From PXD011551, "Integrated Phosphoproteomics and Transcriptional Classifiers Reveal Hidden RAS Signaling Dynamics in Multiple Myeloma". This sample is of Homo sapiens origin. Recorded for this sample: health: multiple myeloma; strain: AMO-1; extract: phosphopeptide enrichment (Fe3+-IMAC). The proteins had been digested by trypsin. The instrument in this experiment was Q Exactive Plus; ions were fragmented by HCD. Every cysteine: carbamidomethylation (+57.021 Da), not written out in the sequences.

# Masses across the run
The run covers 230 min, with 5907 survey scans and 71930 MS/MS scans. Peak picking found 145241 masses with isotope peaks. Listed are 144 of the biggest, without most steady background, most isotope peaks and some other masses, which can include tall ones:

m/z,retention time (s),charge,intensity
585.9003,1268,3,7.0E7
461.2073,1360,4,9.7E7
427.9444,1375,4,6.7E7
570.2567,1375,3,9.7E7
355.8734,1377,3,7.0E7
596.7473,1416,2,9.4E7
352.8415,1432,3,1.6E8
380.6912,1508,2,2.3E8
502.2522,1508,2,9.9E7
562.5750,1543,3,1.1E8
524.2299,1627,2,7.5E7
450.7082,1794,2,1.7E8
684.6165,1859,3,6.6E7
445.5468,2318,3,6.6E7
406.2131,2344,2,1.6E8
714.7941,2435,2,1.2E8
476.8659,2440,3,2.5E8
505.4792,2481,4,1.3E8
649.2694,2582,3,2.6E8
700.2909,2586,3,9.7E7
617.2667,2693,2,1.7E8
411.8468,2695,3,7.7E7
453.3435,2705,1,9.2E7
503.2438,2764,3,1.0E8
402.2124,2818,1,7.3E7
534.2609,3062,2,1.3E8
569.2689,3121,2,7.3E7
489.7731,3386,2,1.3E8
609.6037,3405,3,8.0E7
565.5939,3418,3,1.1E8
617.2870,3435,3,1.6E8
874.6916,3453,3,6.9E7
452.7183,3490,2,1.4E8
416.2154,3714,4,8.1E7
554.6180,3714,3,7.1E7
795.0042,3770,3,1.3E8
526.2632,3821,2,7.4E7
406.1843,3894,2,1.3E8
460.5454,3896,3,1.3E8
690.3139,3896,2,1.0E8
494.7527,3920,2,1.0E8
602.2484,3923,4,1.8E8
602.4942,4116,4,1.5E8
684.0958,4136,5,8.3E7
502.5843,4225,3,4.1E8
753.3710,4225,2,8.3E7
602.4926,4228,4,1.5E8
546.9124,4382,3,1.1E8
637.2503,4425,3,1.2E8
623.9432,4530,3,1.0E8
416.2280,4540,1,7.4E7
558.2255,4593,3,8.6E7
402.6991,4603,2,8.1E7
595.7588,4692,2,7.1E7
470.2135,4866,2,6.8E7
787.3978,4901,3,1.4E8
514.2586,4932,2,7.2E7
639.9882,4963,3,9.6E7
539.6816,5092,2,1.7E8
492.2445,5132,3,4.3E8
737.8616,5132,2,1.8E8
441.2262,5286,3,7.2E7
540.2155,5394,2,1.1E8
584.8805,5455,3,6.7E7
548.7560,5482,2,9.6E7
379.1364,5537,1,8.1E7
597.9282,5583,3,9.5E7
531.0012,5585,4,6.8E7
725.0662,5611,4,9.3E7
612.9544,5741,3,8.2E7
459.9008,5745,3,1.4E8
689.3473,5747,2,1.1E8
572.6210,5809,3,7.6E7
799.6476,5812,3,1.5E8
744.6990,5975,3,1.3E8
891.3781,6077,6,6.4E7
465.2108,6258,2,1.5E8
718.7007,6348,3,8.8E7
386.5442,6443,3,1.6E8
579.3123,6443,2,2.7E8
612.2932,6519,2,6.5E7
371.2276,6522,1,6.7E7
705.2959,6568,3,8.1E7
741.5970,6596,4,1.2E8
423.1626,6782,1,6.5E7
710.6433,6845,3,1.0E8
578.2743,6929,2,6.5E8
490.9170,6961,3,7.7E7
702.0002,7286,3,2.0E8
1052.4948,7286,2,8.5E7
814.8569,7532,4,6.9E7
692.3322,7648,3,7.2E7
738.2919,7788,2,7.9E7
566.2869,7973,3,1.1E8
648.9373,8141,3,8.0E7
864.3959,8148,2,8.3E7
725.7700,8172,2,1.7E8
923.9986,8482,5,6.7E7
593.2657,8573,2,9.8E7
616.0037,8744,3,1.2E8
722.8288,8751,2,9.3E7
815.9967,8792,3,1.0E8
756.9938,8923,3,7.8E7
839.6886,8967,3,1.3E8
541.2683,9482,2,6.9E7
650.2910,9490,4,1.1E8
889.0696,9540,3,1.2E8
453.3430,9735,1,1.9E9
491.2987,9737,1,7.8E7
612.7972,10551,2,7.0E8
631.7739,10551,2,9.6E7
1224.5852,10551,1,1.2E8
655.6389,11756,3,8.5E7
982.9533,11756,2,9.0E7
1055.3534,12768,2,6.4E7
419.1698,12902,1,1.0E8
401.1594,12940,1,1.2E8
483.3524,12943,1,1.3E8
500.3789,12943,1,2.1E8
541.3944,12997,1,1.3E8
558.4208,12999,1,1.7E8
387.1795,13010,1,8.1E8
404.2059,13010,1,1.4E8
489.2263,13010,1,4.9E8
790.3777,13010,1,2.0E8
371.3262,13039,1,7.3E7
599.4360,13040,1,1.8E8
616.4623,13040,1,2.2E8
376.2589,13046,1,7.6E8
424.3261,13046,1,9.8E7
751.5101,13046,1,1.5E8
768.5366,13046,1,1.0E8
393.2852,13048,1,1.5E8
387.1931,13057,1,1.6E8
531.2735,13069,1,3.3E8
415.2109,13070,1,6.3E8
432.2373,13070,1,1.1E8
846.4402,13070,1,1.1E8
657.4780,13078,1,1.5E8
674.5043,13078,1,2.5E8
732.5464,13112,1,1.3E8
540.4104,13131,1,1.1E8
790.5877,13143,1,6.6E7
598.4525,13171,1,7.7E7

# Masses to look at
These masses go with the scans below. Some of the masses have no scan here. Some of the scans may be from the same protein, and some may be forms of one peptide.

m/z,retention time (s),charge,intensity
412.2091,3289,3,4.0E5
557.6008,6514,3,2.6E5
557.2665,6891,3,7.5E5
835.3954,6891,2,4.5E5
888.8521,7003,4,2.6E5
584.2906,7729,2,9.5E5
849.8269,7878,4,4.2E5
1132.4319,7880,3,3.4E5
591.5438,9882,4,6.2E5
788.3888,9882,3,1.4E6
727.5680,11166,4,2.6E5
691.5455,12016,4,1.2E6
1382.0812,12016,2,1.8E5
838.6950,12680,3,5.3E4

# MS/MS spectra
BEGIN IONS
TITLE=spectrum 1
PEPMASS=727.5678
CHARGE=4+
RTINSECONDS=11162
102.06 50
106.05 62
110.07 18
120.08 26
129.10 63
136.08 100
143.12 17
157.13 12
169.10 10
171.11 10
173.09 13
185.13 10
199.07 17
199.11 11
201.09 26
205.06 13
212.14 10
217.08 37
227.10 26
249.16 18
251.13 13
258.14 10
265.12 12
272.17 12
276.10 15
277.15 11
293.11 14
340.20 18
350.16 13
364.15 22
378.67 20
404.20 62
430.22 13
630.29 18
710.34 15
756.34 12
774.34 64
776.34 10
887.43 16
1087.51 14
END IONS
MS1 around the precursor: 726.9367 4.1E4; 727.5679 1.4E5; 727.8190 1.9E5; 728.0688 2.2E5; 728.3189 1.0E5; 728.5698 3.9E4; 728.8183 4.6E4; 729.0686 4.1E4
Explained peaks:
136.08	imm Y
774.34	b8
404.20	b4
106.05	y1
102.06	imm E
217.08	y2-H2O
201.09	internal AE
120.08	imm F
227.10	internal PE
364.15	internal AEY
378.67	b8-H2O^2
249.16	internal YL-CO
340.20	b4-CH4SO
630.29	b6
110.07	imm H
143.12	internal GL-CO
887.43	b9
710.34	b8-CH4SO
276.10	internal M[Oxidation]GA
1087.51	b11
293.11	internal EY
251.13	b5^2
350.16	b7-H2O^2
205.06	internal M[Oxidation]G
173.09	internal AE-CO
756.34	b8-H2O
265.12	internal EY-CO
157.13	internal LA-CO
199.11	internal PE-CO
277.15	internal YL
212.14	b2-CH4SO
169.10	internal AP
185.13	internal LA
171.11	internal GL
258.14	internal SGL
Assignment: KM[Oxidation]GAPESGLAEYLFDKHTLGDS[Phospho]DNES
Estimated probability: 0.40
Other possibilities: KM[Oxidation]GAPESGLAEYLFDKHTLGDSDNES[Phospho] - 0.20; KM[Oxidation]GAPESGLAEYLFDKHT[Phospho]LGDSDNES - 0.20; KM[Oxidation]GAPESGLAEY[Phospho]LFDKHTLGDSDNES - 0.05
The site of the modification is ambiguous.
From: Ferritin heavy chain (FTH1, P02794)

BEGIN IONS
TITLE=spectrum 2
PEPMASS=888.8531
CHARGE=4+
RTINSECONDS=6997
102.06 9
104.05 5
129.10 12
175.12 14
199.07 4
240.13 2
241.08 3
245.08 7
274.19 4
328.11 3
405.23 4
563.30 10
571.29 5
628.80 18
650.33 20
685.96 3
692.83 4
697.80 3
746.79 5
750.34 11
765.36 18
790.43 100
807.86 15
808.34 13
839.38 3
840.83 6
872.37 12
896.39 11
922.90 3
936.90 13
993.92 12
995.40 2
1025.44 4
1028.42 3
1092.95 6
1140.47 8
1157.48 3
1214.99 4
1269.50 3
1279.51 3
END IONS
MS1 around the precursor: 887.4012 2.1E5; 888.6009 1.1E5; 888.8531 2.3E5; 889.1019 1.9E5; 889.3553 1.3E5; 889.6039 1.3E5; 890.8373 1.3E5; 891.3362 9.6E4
Explained peaks:
650.33	y6
765.36	y7
628.80	b10^2
807.86	b13^2
175.12	y1
936.90	b15^2
993.92	b16^2
872.37	b14^2
896.39	y8
750.34	b12^2
563.30	y5
102.06	imm E
1140.47	y10
245.08	internal DE
1092.95	b18-H3PO4^2
104.05	imm M
571.29	b9^2
1214.99	b20-H3PO4^2
1025.44	y9
692.83	b11^2
274.19	y2
405.23	y3
1157.48	b19-H3PO4^2
1269.50	y11
1279.51	b21-H3PO4^2
Assignment: RQESQQREVDQDDEENS[Phospho]EEDEMDSGTMVR via the M+1 peak
Estimated probability: 0.99
Other possibilities: n/a
From: Serine/threonine-protein kinase 4 (STK4, Q13043)

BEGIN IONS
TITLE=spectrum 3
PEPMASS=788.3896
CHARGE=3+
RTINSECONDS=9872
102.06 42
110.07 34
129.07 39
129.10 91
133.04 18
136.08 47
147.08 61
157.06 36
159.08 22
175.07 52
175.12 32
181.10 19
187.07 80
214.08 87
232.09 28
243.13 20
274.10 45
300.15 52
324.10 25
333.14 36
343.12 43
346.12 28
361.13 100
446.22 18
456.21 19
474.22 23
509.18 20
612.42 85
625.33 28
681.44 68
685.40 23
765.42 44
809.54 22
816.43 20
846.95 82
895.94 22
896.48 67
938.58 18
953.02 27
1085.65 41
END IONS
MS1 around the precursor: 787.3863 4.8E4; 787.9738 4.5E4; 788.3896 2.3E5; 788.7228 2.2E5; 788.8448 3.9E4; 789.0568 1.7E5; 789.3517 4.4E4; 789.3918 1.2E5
Explained peaks:
361.13	b4
129.10	y1-H2O
214.08	b3-H2O
612.42	y5
846.95	y14-H3PO4^2
187.07	internal GE
681.44	y6-H3PO4
896.48	y15-H3PO4^2
147.08	a2
175.07	b2
300.15	internal GEI
136.08	imm Y
274.10	internal SGE
765.42	y13-H3PO4^2
343.12	b4-H2O
102.06	imm E
1085.65	y9-H3PO4
157.06	b2-H2O
333.14	a4
232.09	b3
346.12	internal CGQ
953.02	y16-H3PO4^2
324.10	internal YC
685.40	y12-H3PO4^2
474.22	b5
159.08	internal GE-CO
895.94	y14^2
509.18	internal YCGQ
243.13	internal EI
456.21	b5-H2O
446.22	a5
133.04	imm C(cam)
938.58	y8-H3PO4
Assignment: SSGEIVYCGQVFEKS[Phospho]PLRVK
Estimated probability: 0.99
Other possibilities: n/a
From: Large ribosomal subunit protein eL20 (RPL18A, Q02543)

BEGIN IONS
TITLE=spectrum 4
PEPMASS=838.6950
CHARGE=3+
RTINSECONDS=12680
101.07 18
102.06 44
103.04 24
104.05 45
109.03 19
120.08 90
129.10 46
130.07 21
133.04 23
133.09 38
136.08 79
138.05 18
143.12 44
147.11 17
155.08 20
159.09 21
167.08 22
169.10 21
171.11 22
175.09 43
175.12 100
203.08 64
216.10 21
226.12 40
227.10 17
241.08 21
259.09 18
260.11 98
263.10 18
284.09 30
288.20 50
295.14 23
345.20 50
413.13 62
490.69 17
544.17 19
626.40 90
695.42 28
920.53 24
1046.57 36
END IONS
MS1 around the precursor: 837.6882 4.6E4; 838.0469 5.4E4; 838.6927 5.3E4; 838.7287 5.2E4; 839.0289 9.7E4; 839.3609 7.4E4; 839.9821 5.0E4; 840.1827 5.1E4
Explained peaks:
175.12	y1
260.11	b3
120.08	imm F
626.40	y5
136.08	imm Y
203.08	b2
288.20	y2
104.05	imm M
143.12	internal GI-CO
175.09	a2
226.12	internal PQ
695.42	y6-H3PO4
920.53	y8-H3PO4
133.04	imm C(cam)
171.11	internal GI
216.10	internal NT
101.07	imm Q
263.10	internal FD
Assignment: MAGIFDVNTCYGS[Phospho]PQS[Phospho]PQLIR
Estimated probability: 0.85
Other possibilities: n/a
From: Nucleoporin NDC1 (NDC1, Q9BTX1)

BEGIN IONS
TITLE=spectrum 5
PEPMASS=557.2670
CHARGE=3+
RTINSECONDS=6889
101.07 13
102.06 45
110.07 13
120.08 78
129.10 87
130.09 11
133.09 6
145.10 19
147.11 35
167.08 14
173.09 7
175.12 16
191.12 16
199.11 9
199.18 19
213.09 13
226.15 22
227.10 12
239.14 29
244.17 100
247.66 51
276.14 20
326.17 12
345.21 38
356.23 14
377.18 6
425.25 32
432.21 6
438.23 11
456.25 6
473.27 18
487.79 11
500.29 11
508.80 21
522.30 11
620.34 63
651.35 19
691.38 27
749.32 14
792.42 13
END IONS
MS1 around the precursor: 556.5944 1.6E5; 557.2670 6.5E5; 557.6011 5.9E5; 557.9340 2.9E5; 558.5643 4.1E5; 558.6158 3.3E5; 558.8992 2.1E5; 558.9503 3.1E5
Explained peaks:
244.17	y2
129.10	y1-H2O
120.08	imm F
620.34	y5
102.06	imm E
345.21	y3
147.11	y1
425.25	b4-H3PO4
691.38	y6
226.15	y2-H2O
276.14	internal FQ
145.10	internal TA-CO
651.35	b6-H3PO4
473.27	y4
749.32	b6
356.23	b3
101.07	imm Q
792.42	y7
326.17	b6-H3PO4^2
227.10	internal PE
130.09	y1-NH3
522.30	b5-H3PO4
199.11	internal TP
173.09	internal TA
377.18	internal FQT
456.25	y4-NH3
Assignment: KLNS[Phospho]PEETAFQTPK
Estimated probability: 0.99
Other possibilities: n/a
From: Nucleoporin NDC1 (NDC1, Q9BTX1)

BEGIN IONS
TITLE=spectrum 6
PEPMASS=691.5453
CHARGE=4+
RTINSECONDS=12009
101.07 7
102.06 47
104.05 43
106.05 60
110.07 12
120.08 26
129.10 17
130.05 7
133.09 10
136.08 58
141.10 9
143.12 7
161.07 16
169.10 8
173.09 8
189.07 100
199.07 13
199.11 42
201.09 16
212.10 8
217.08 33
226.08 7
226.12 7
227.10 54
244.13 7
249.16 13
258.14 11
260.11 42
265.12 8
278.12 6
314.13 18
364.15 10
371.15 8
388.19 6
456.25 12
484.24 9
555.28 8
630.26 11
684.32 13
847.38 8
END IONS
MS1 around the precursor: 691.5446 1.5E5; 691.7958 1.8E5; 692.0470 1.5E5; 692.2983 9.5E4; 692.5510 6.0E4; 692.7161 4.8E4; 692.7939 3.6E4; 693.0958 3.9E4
Explained peaks:
189.07	b2
106.05	y1
136.08	imm Y
227.10	internal PE
102.06	imm E
104.05	imm M
199.11	internal PE-CO
260.11	b3
217.08	y2-H2O
120.08	imm F
314.13	internal PES
201.09	internal AE
161.07	a2
110.07	imm H
258.14	internal SGL
630.26	b7
364.15	internal AEY
484.24	internal PESGL
141.10	internal AP-CO
173.09	internal AE-CO
169.10	internal AP
371.15	internal PESG
555.28	internal PESGLA
226.12	internal GAP
244.13	internal DK
Assignment: MGAPESGLAEYLFDKHTLGDS[Phospho]DNES
Estimated probability: 0.30
Other possibilities: MGAPESGLAEYLFDKHT[Phospho]LGDSDNES - 0.10; MGAPESGLAEY[Phospho]LFDKHTLGDSDNES - 0.10
The site of the modification is ambiguous.
From: Ferritin heavy chain (FTH1, P02794), if the peptide is right

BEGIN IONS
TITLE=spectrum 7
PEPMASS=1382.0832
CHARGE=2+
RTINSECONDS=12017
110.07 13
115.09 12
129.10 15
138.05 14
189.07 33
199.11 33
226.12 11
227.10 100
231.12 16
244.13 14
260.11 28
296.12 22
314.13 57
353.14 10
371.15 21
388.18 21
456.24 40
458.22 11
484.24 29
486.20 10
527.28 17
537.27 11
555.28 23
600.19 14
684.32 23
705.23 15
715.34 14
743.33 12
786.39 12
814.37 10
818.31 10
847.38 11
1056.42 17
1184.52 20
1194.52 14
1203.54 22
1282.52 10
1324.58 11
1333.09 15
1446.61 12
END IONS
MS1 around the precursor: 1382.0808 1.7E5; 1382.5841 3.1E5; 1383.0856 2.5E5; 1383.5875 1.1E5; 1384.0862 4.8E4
Explained peaks:
314.13	internal PES
189.07	b2
484.24	internal PESGL
260.11	b3
1203.54	y22-H3PO4^2
296.12	internal PES-H2O
371.15	internal PESG
1184.52	y11-H3PO4
1056.42	y10-H3PO4
705.23	y7-H3PO4
1333.09	prec-H3PO4^2
715.34	a8
110.07	imm H
743.33	b8
1446.61	y13-H3PO4
226.12	internal GAP
818.31	y8-H3PO4
814.37	b9
486.20	b5
Assignment: MGAPESGLAEYLFDKHTLGDS[Phospho]DNES
Estimated probability: 0.50
Other possibilities: MGAPESGLAEYLFDKHTLGDSDNES[Phospho] - 0.30; MGAPESGLAEYLFDKHT[Phospho]LGDSDNES - 0.05
The site of the modification is ambiguous.
From: Ferritin heavy chain (FTH1, P02794)

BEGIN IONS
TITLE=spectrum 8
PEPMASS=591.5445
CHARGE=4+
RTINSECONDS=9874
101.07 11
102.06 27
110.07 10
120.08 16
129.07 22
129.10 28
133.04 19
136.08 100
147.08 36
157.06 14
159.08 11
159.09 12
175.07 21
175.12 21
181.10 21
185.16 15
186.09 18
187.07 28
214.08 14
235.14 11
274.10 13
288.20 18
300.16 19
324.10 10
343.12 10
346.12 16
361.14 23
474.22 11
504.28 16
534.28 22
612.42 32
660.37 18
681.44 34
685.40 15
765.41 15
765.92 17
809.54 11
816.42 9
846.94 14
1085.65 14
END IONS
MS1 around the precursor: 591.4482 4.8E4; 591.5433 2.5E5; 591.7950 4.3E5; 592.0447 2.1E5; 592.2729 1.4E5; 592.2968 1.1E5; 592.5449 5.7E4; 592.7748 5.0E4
The same neutral mass as scan 3, at another charge and at about the same time. The peaks in common include that scan's b2, b4, b5 and y5.
Explained peaks:
136.08	imm Y
147.08	a2
681.44	y6-H3PO4
612.42	y5
129.10	y1-H2O
187.07	internal GE
102.06	imm E
361.14	b4
175.07	b2
133.04	imm C(cam)
300.16	internal GEI
186.09	internal GQ
765.92	y13-H3PO4^2 isotope
120.08	imm F
504.28	internal VFEK
346.12	internal CGQ
685.40	y12-H3PO4^2
765.41	y13-H3PO4^2
214.08	b3-H2O
1085.65	y9-H3PO4
157.06	b2-H2O
846.94	y14-H3PO4^2
274.10	internal SGE
474.22	b5
101.07	imm Q
809.54	y7-H3PO4
159.08	internal GE-CO
343.12	b4-H2O
324.10	internal YC
Assignment: SSGEIVYCGQVFEKS[Phospho]PLRVK
Estimated probability: 0.99
Other possibilities: n/a
From: Large ribosomal subunit protein eL20 (RPL18A, Q02543)

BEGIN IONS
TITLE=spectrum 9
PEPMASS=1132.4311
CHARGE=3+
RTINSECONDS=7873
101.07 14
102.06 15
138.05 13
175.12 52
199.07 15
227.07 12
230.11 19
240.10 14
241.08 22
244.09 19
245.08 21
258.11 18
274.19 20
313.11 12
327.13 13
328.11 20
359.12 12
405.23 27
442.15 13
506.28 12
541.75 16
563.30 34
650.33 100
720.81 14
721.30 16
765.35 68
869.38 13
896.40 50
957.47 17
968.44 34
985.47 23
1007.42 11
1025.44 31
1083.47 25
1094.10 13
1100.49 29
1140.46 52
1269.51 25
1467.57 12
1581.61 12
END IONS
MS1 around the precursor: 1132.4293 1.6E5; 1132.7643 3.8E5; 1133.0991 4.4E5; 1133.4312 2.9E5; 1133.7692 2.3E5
Explained peaks:
650.33	y6
765.35	y7
175.12	y1
1140.46	y10
896.40	y8
968.44	b8-NH3
563.30	y5
1025.44	y9
1100.49	b9
405.23	y3
1269.51	y11
1083.47	b9-NH3
985.47	b8
241.08	b2-NH3
245.08	internal DE
328.11	b3-NH3
274.19	y2
230.11	a2
244.09	internal DQ
258.11	b2
957.47	a8
541.75	b9-H2O^2
102.06	imm E
720.81	b12-H2O^2
240.10	b2-H2O
101.07	a1
327.13	b3-H2O
869.38	b7-NH3
1581.61	y14-H3PO4
1467.57	y13-H3PO4
506.28	y4
359.12	internal DQD
227.07	internal DE-H2O
1007.42	y9-H2O
Assignment: QESQQREVDQDDEENS[Phospho]EEDEMDSGTMVR
Estimated probability: 0.99
Other possibilities: n/a
From: Serine/threonine-protein kinase 4 (STK4, Q13043)

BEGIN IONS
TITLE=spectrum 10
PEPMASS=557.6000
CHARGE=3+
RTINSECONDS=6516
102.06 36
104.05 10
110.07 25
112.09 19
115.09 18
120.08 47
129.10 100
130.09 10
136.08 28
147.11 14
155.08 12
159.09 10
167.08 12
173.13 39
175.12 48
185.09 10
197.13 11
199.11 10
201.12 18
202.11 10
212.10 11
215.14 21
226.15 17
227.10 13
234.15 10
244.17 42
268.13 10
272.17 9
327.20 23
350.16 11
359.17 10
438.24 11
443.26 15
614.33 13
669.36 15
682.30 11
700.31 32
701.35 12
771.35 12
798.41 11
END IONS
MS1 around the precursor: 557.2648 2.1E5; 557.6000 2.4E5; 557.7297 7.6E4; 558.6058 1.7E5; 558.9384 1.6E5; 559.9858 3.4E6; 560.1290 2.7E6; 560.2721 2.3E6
Explained peaks:
129.10	y1-H2O
120.08	imm F
244.17	y2
102.06	imm E
700.31	y5
327.20	y3-H3PO4
226.15	y2-H2O
669.36	b6
443.26	b4
147.11	y1
771.35	y6
798.41	b7
682.30	y5-H2O
130.09	y1-NH3
Assignment: KLNSPEETAFQT[Phospho]PK via the M+1 peak
Estimated probability: 0.99
Other possibilities: n/a
From: Nucleoporin NDC1 (NDC1, Q9BTX1)

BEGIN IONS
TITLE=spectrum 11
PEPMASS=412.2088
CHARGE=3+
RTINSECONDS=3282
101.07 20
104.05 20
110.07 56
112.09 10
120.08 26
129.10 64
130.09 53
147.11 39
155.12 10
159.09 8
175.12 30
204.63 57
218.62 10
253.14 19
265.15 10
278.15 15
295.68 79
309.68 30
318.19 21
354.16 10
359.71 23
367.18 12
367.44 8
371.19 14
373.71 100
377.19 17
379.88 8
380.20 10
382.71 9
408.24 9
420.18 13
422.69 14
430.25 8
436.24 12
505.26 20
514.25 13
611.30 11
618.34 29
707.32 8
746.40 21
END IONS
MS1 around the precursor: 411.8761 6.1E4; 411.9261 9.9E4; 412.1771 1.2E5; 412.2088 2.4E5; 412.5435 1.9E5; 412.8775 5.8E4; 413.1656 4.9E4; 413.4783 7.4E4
Explained peaks:
373.71	b7-H3PO4^2
129.10	y1-H2O
110.07	imm H
130.09	y1-NH3
147.11	y1
309.68	b6-H3PO4^2
618.34	b6-H3PO4
746.40	b7-H3PO4
104.05	imm M
505.26	b5-H3PO4
101.07	imm Q
253.14	b5-H3PO4^2
278.15	y2
422.69	b7^2
436.24	b4
218.62	b4^2
112.09	imm R-NH3
430.25	b8-H3PO4^2
Assignment: ARAHS[Phospho]IQIMK
Estimated probability: 0.99
Other possibilities: n/a
From: Large ribosomal subunit protein eL20 (RPL18A, Q02543)

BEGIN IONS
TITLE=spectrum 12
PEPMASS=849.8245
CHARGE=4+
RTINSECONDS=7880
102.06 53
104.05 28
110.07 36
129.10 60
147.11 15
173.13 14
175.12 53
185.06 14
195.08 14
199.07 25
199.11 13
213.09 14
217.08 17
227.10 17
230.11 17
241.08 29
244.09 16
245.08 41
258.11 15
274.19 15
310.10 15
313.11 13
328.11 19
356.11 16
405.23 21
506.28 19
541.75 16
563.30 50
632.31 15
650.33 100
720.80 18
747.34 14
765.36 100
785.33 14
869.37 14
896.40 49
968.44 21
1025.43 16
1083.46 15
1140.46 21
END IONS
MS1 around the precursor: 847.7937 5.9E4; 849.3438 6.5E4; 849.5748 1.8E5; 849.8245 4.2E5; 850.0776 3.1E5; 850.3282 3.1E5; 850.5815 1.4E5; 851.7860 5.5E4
Explained peaks:
765.36	y7
650.33	y6
102.06	imm E
175.12	y1
563.30	y5
896.40	y8
245.08	internal DE
241.08	b2-NH3
104.05	imm M
199.07	internal ES-H2O
405.23	y3
1140.46	y10
968.44	b8-NH3
328.11	b3-NH3
506.28	y4
720.80	b12-H2O^2
217.08	internal ES
230.11	a2
541.75	b9-H2O^2
244.09	internal DQ
1025.43	y9
274.19	y2
258.11	b2
1083.46	b9-NH3
869.37	b7-NH3
747.34	y7-H2O
785.33	b13-H2O^2
Assignment: QESQQREVDQDDEENS[Phospho]EEDEMDSGTMVR via the M+1 peak
Estimated probability: 0.35
Other possibilities: QES[Phospho]QQREVDQDDEENSEEDEMDSGTMVR via the M+1 peak - 0.25; QESQQREVDQDDEEN[Deamidated]S[Phospho]EEDEMDSGTMVR - 0.15
From: Serine/threonine-protein kinase 4 (STK4, Q13043), if the peptide is right

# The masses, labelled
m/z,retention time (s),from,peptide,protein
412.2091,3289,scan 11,ARAHS[Phospho]IQIMK,RPL18A
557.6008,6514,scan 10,KLNSPEETAFQT[Phospho]PK via the M+1 peak,NDC1
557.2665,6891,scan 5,KLNS[Phospho]PEETAFQTPK,NDC1
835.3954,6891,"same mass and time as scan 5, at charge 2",KLNS[Phospho]PEETAFQTPK,NDC1
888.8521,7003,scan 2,RQESQQREVDQDDEENS[Phospho]EEDEMDSGTMVR via the M+1 peak,STK4
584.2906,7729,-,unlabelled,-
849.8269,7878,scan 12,QESQQREVDQDDEENS[Phospho]EEDEMDSGTMVR via the M+1 peak (only a guess),"STK4, if the peptide is right"
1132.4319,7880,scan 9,QESQQREVDQDDEENS[Phospho]EEDEMDSGTMVR,STK4
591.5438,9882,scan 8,SSGEIVYCGQVFEKS[Phospho]PLRVK,RPL18A
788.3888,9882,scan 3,SSGEIVYCGQVFEKS[Phospho]PLRVK,RPL18A
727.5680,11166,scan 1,KM[Oxidation]GAPESGLAEYLFDKHTLGDS[Phospho]DNES (site uncertain),FTH1
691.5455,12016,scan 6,MGAPESGLAEYLFDKHTLGDS[Phospho]DNES (only a guess),"FTH1, if the peptide is right"
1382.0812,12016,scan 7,MGAPESGLAEYLFDKHTLGDS[Phospho]DNES (site uncertain),FTH1
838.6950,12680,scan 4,MAGIFDVNTCYGS[Phospho]PQS[Phospho]PQLIR,NDC1

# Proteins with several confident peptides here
- Scans 1 and 7: 2 peptides of Ferritin heavy chain (FTH1, P02794). These scans cover residues 158-183 of its 183 residues. Scan 6 may belong here too.
- Scans 2 and 9: 2 peptides of Serine/threonine-protein kinase 4 (STK4, Q13043). These scans cover residues 304-332 of its 487 residues. Scan 12 may belong here too.
- Scans 3, 8 and 11: 2 peptides of Large ribosomal subunit protein eL20 (RPL18A, Q02543). These scans cover residues 57-76 and 119-128 of its 176 residues.
- Scans 4, 5 and 10: 2 peptides of Nucleoporin NDC1 (NDC1, Q9BTX1). These scans cover residues 403-416 and 459-479 of its 674 residues.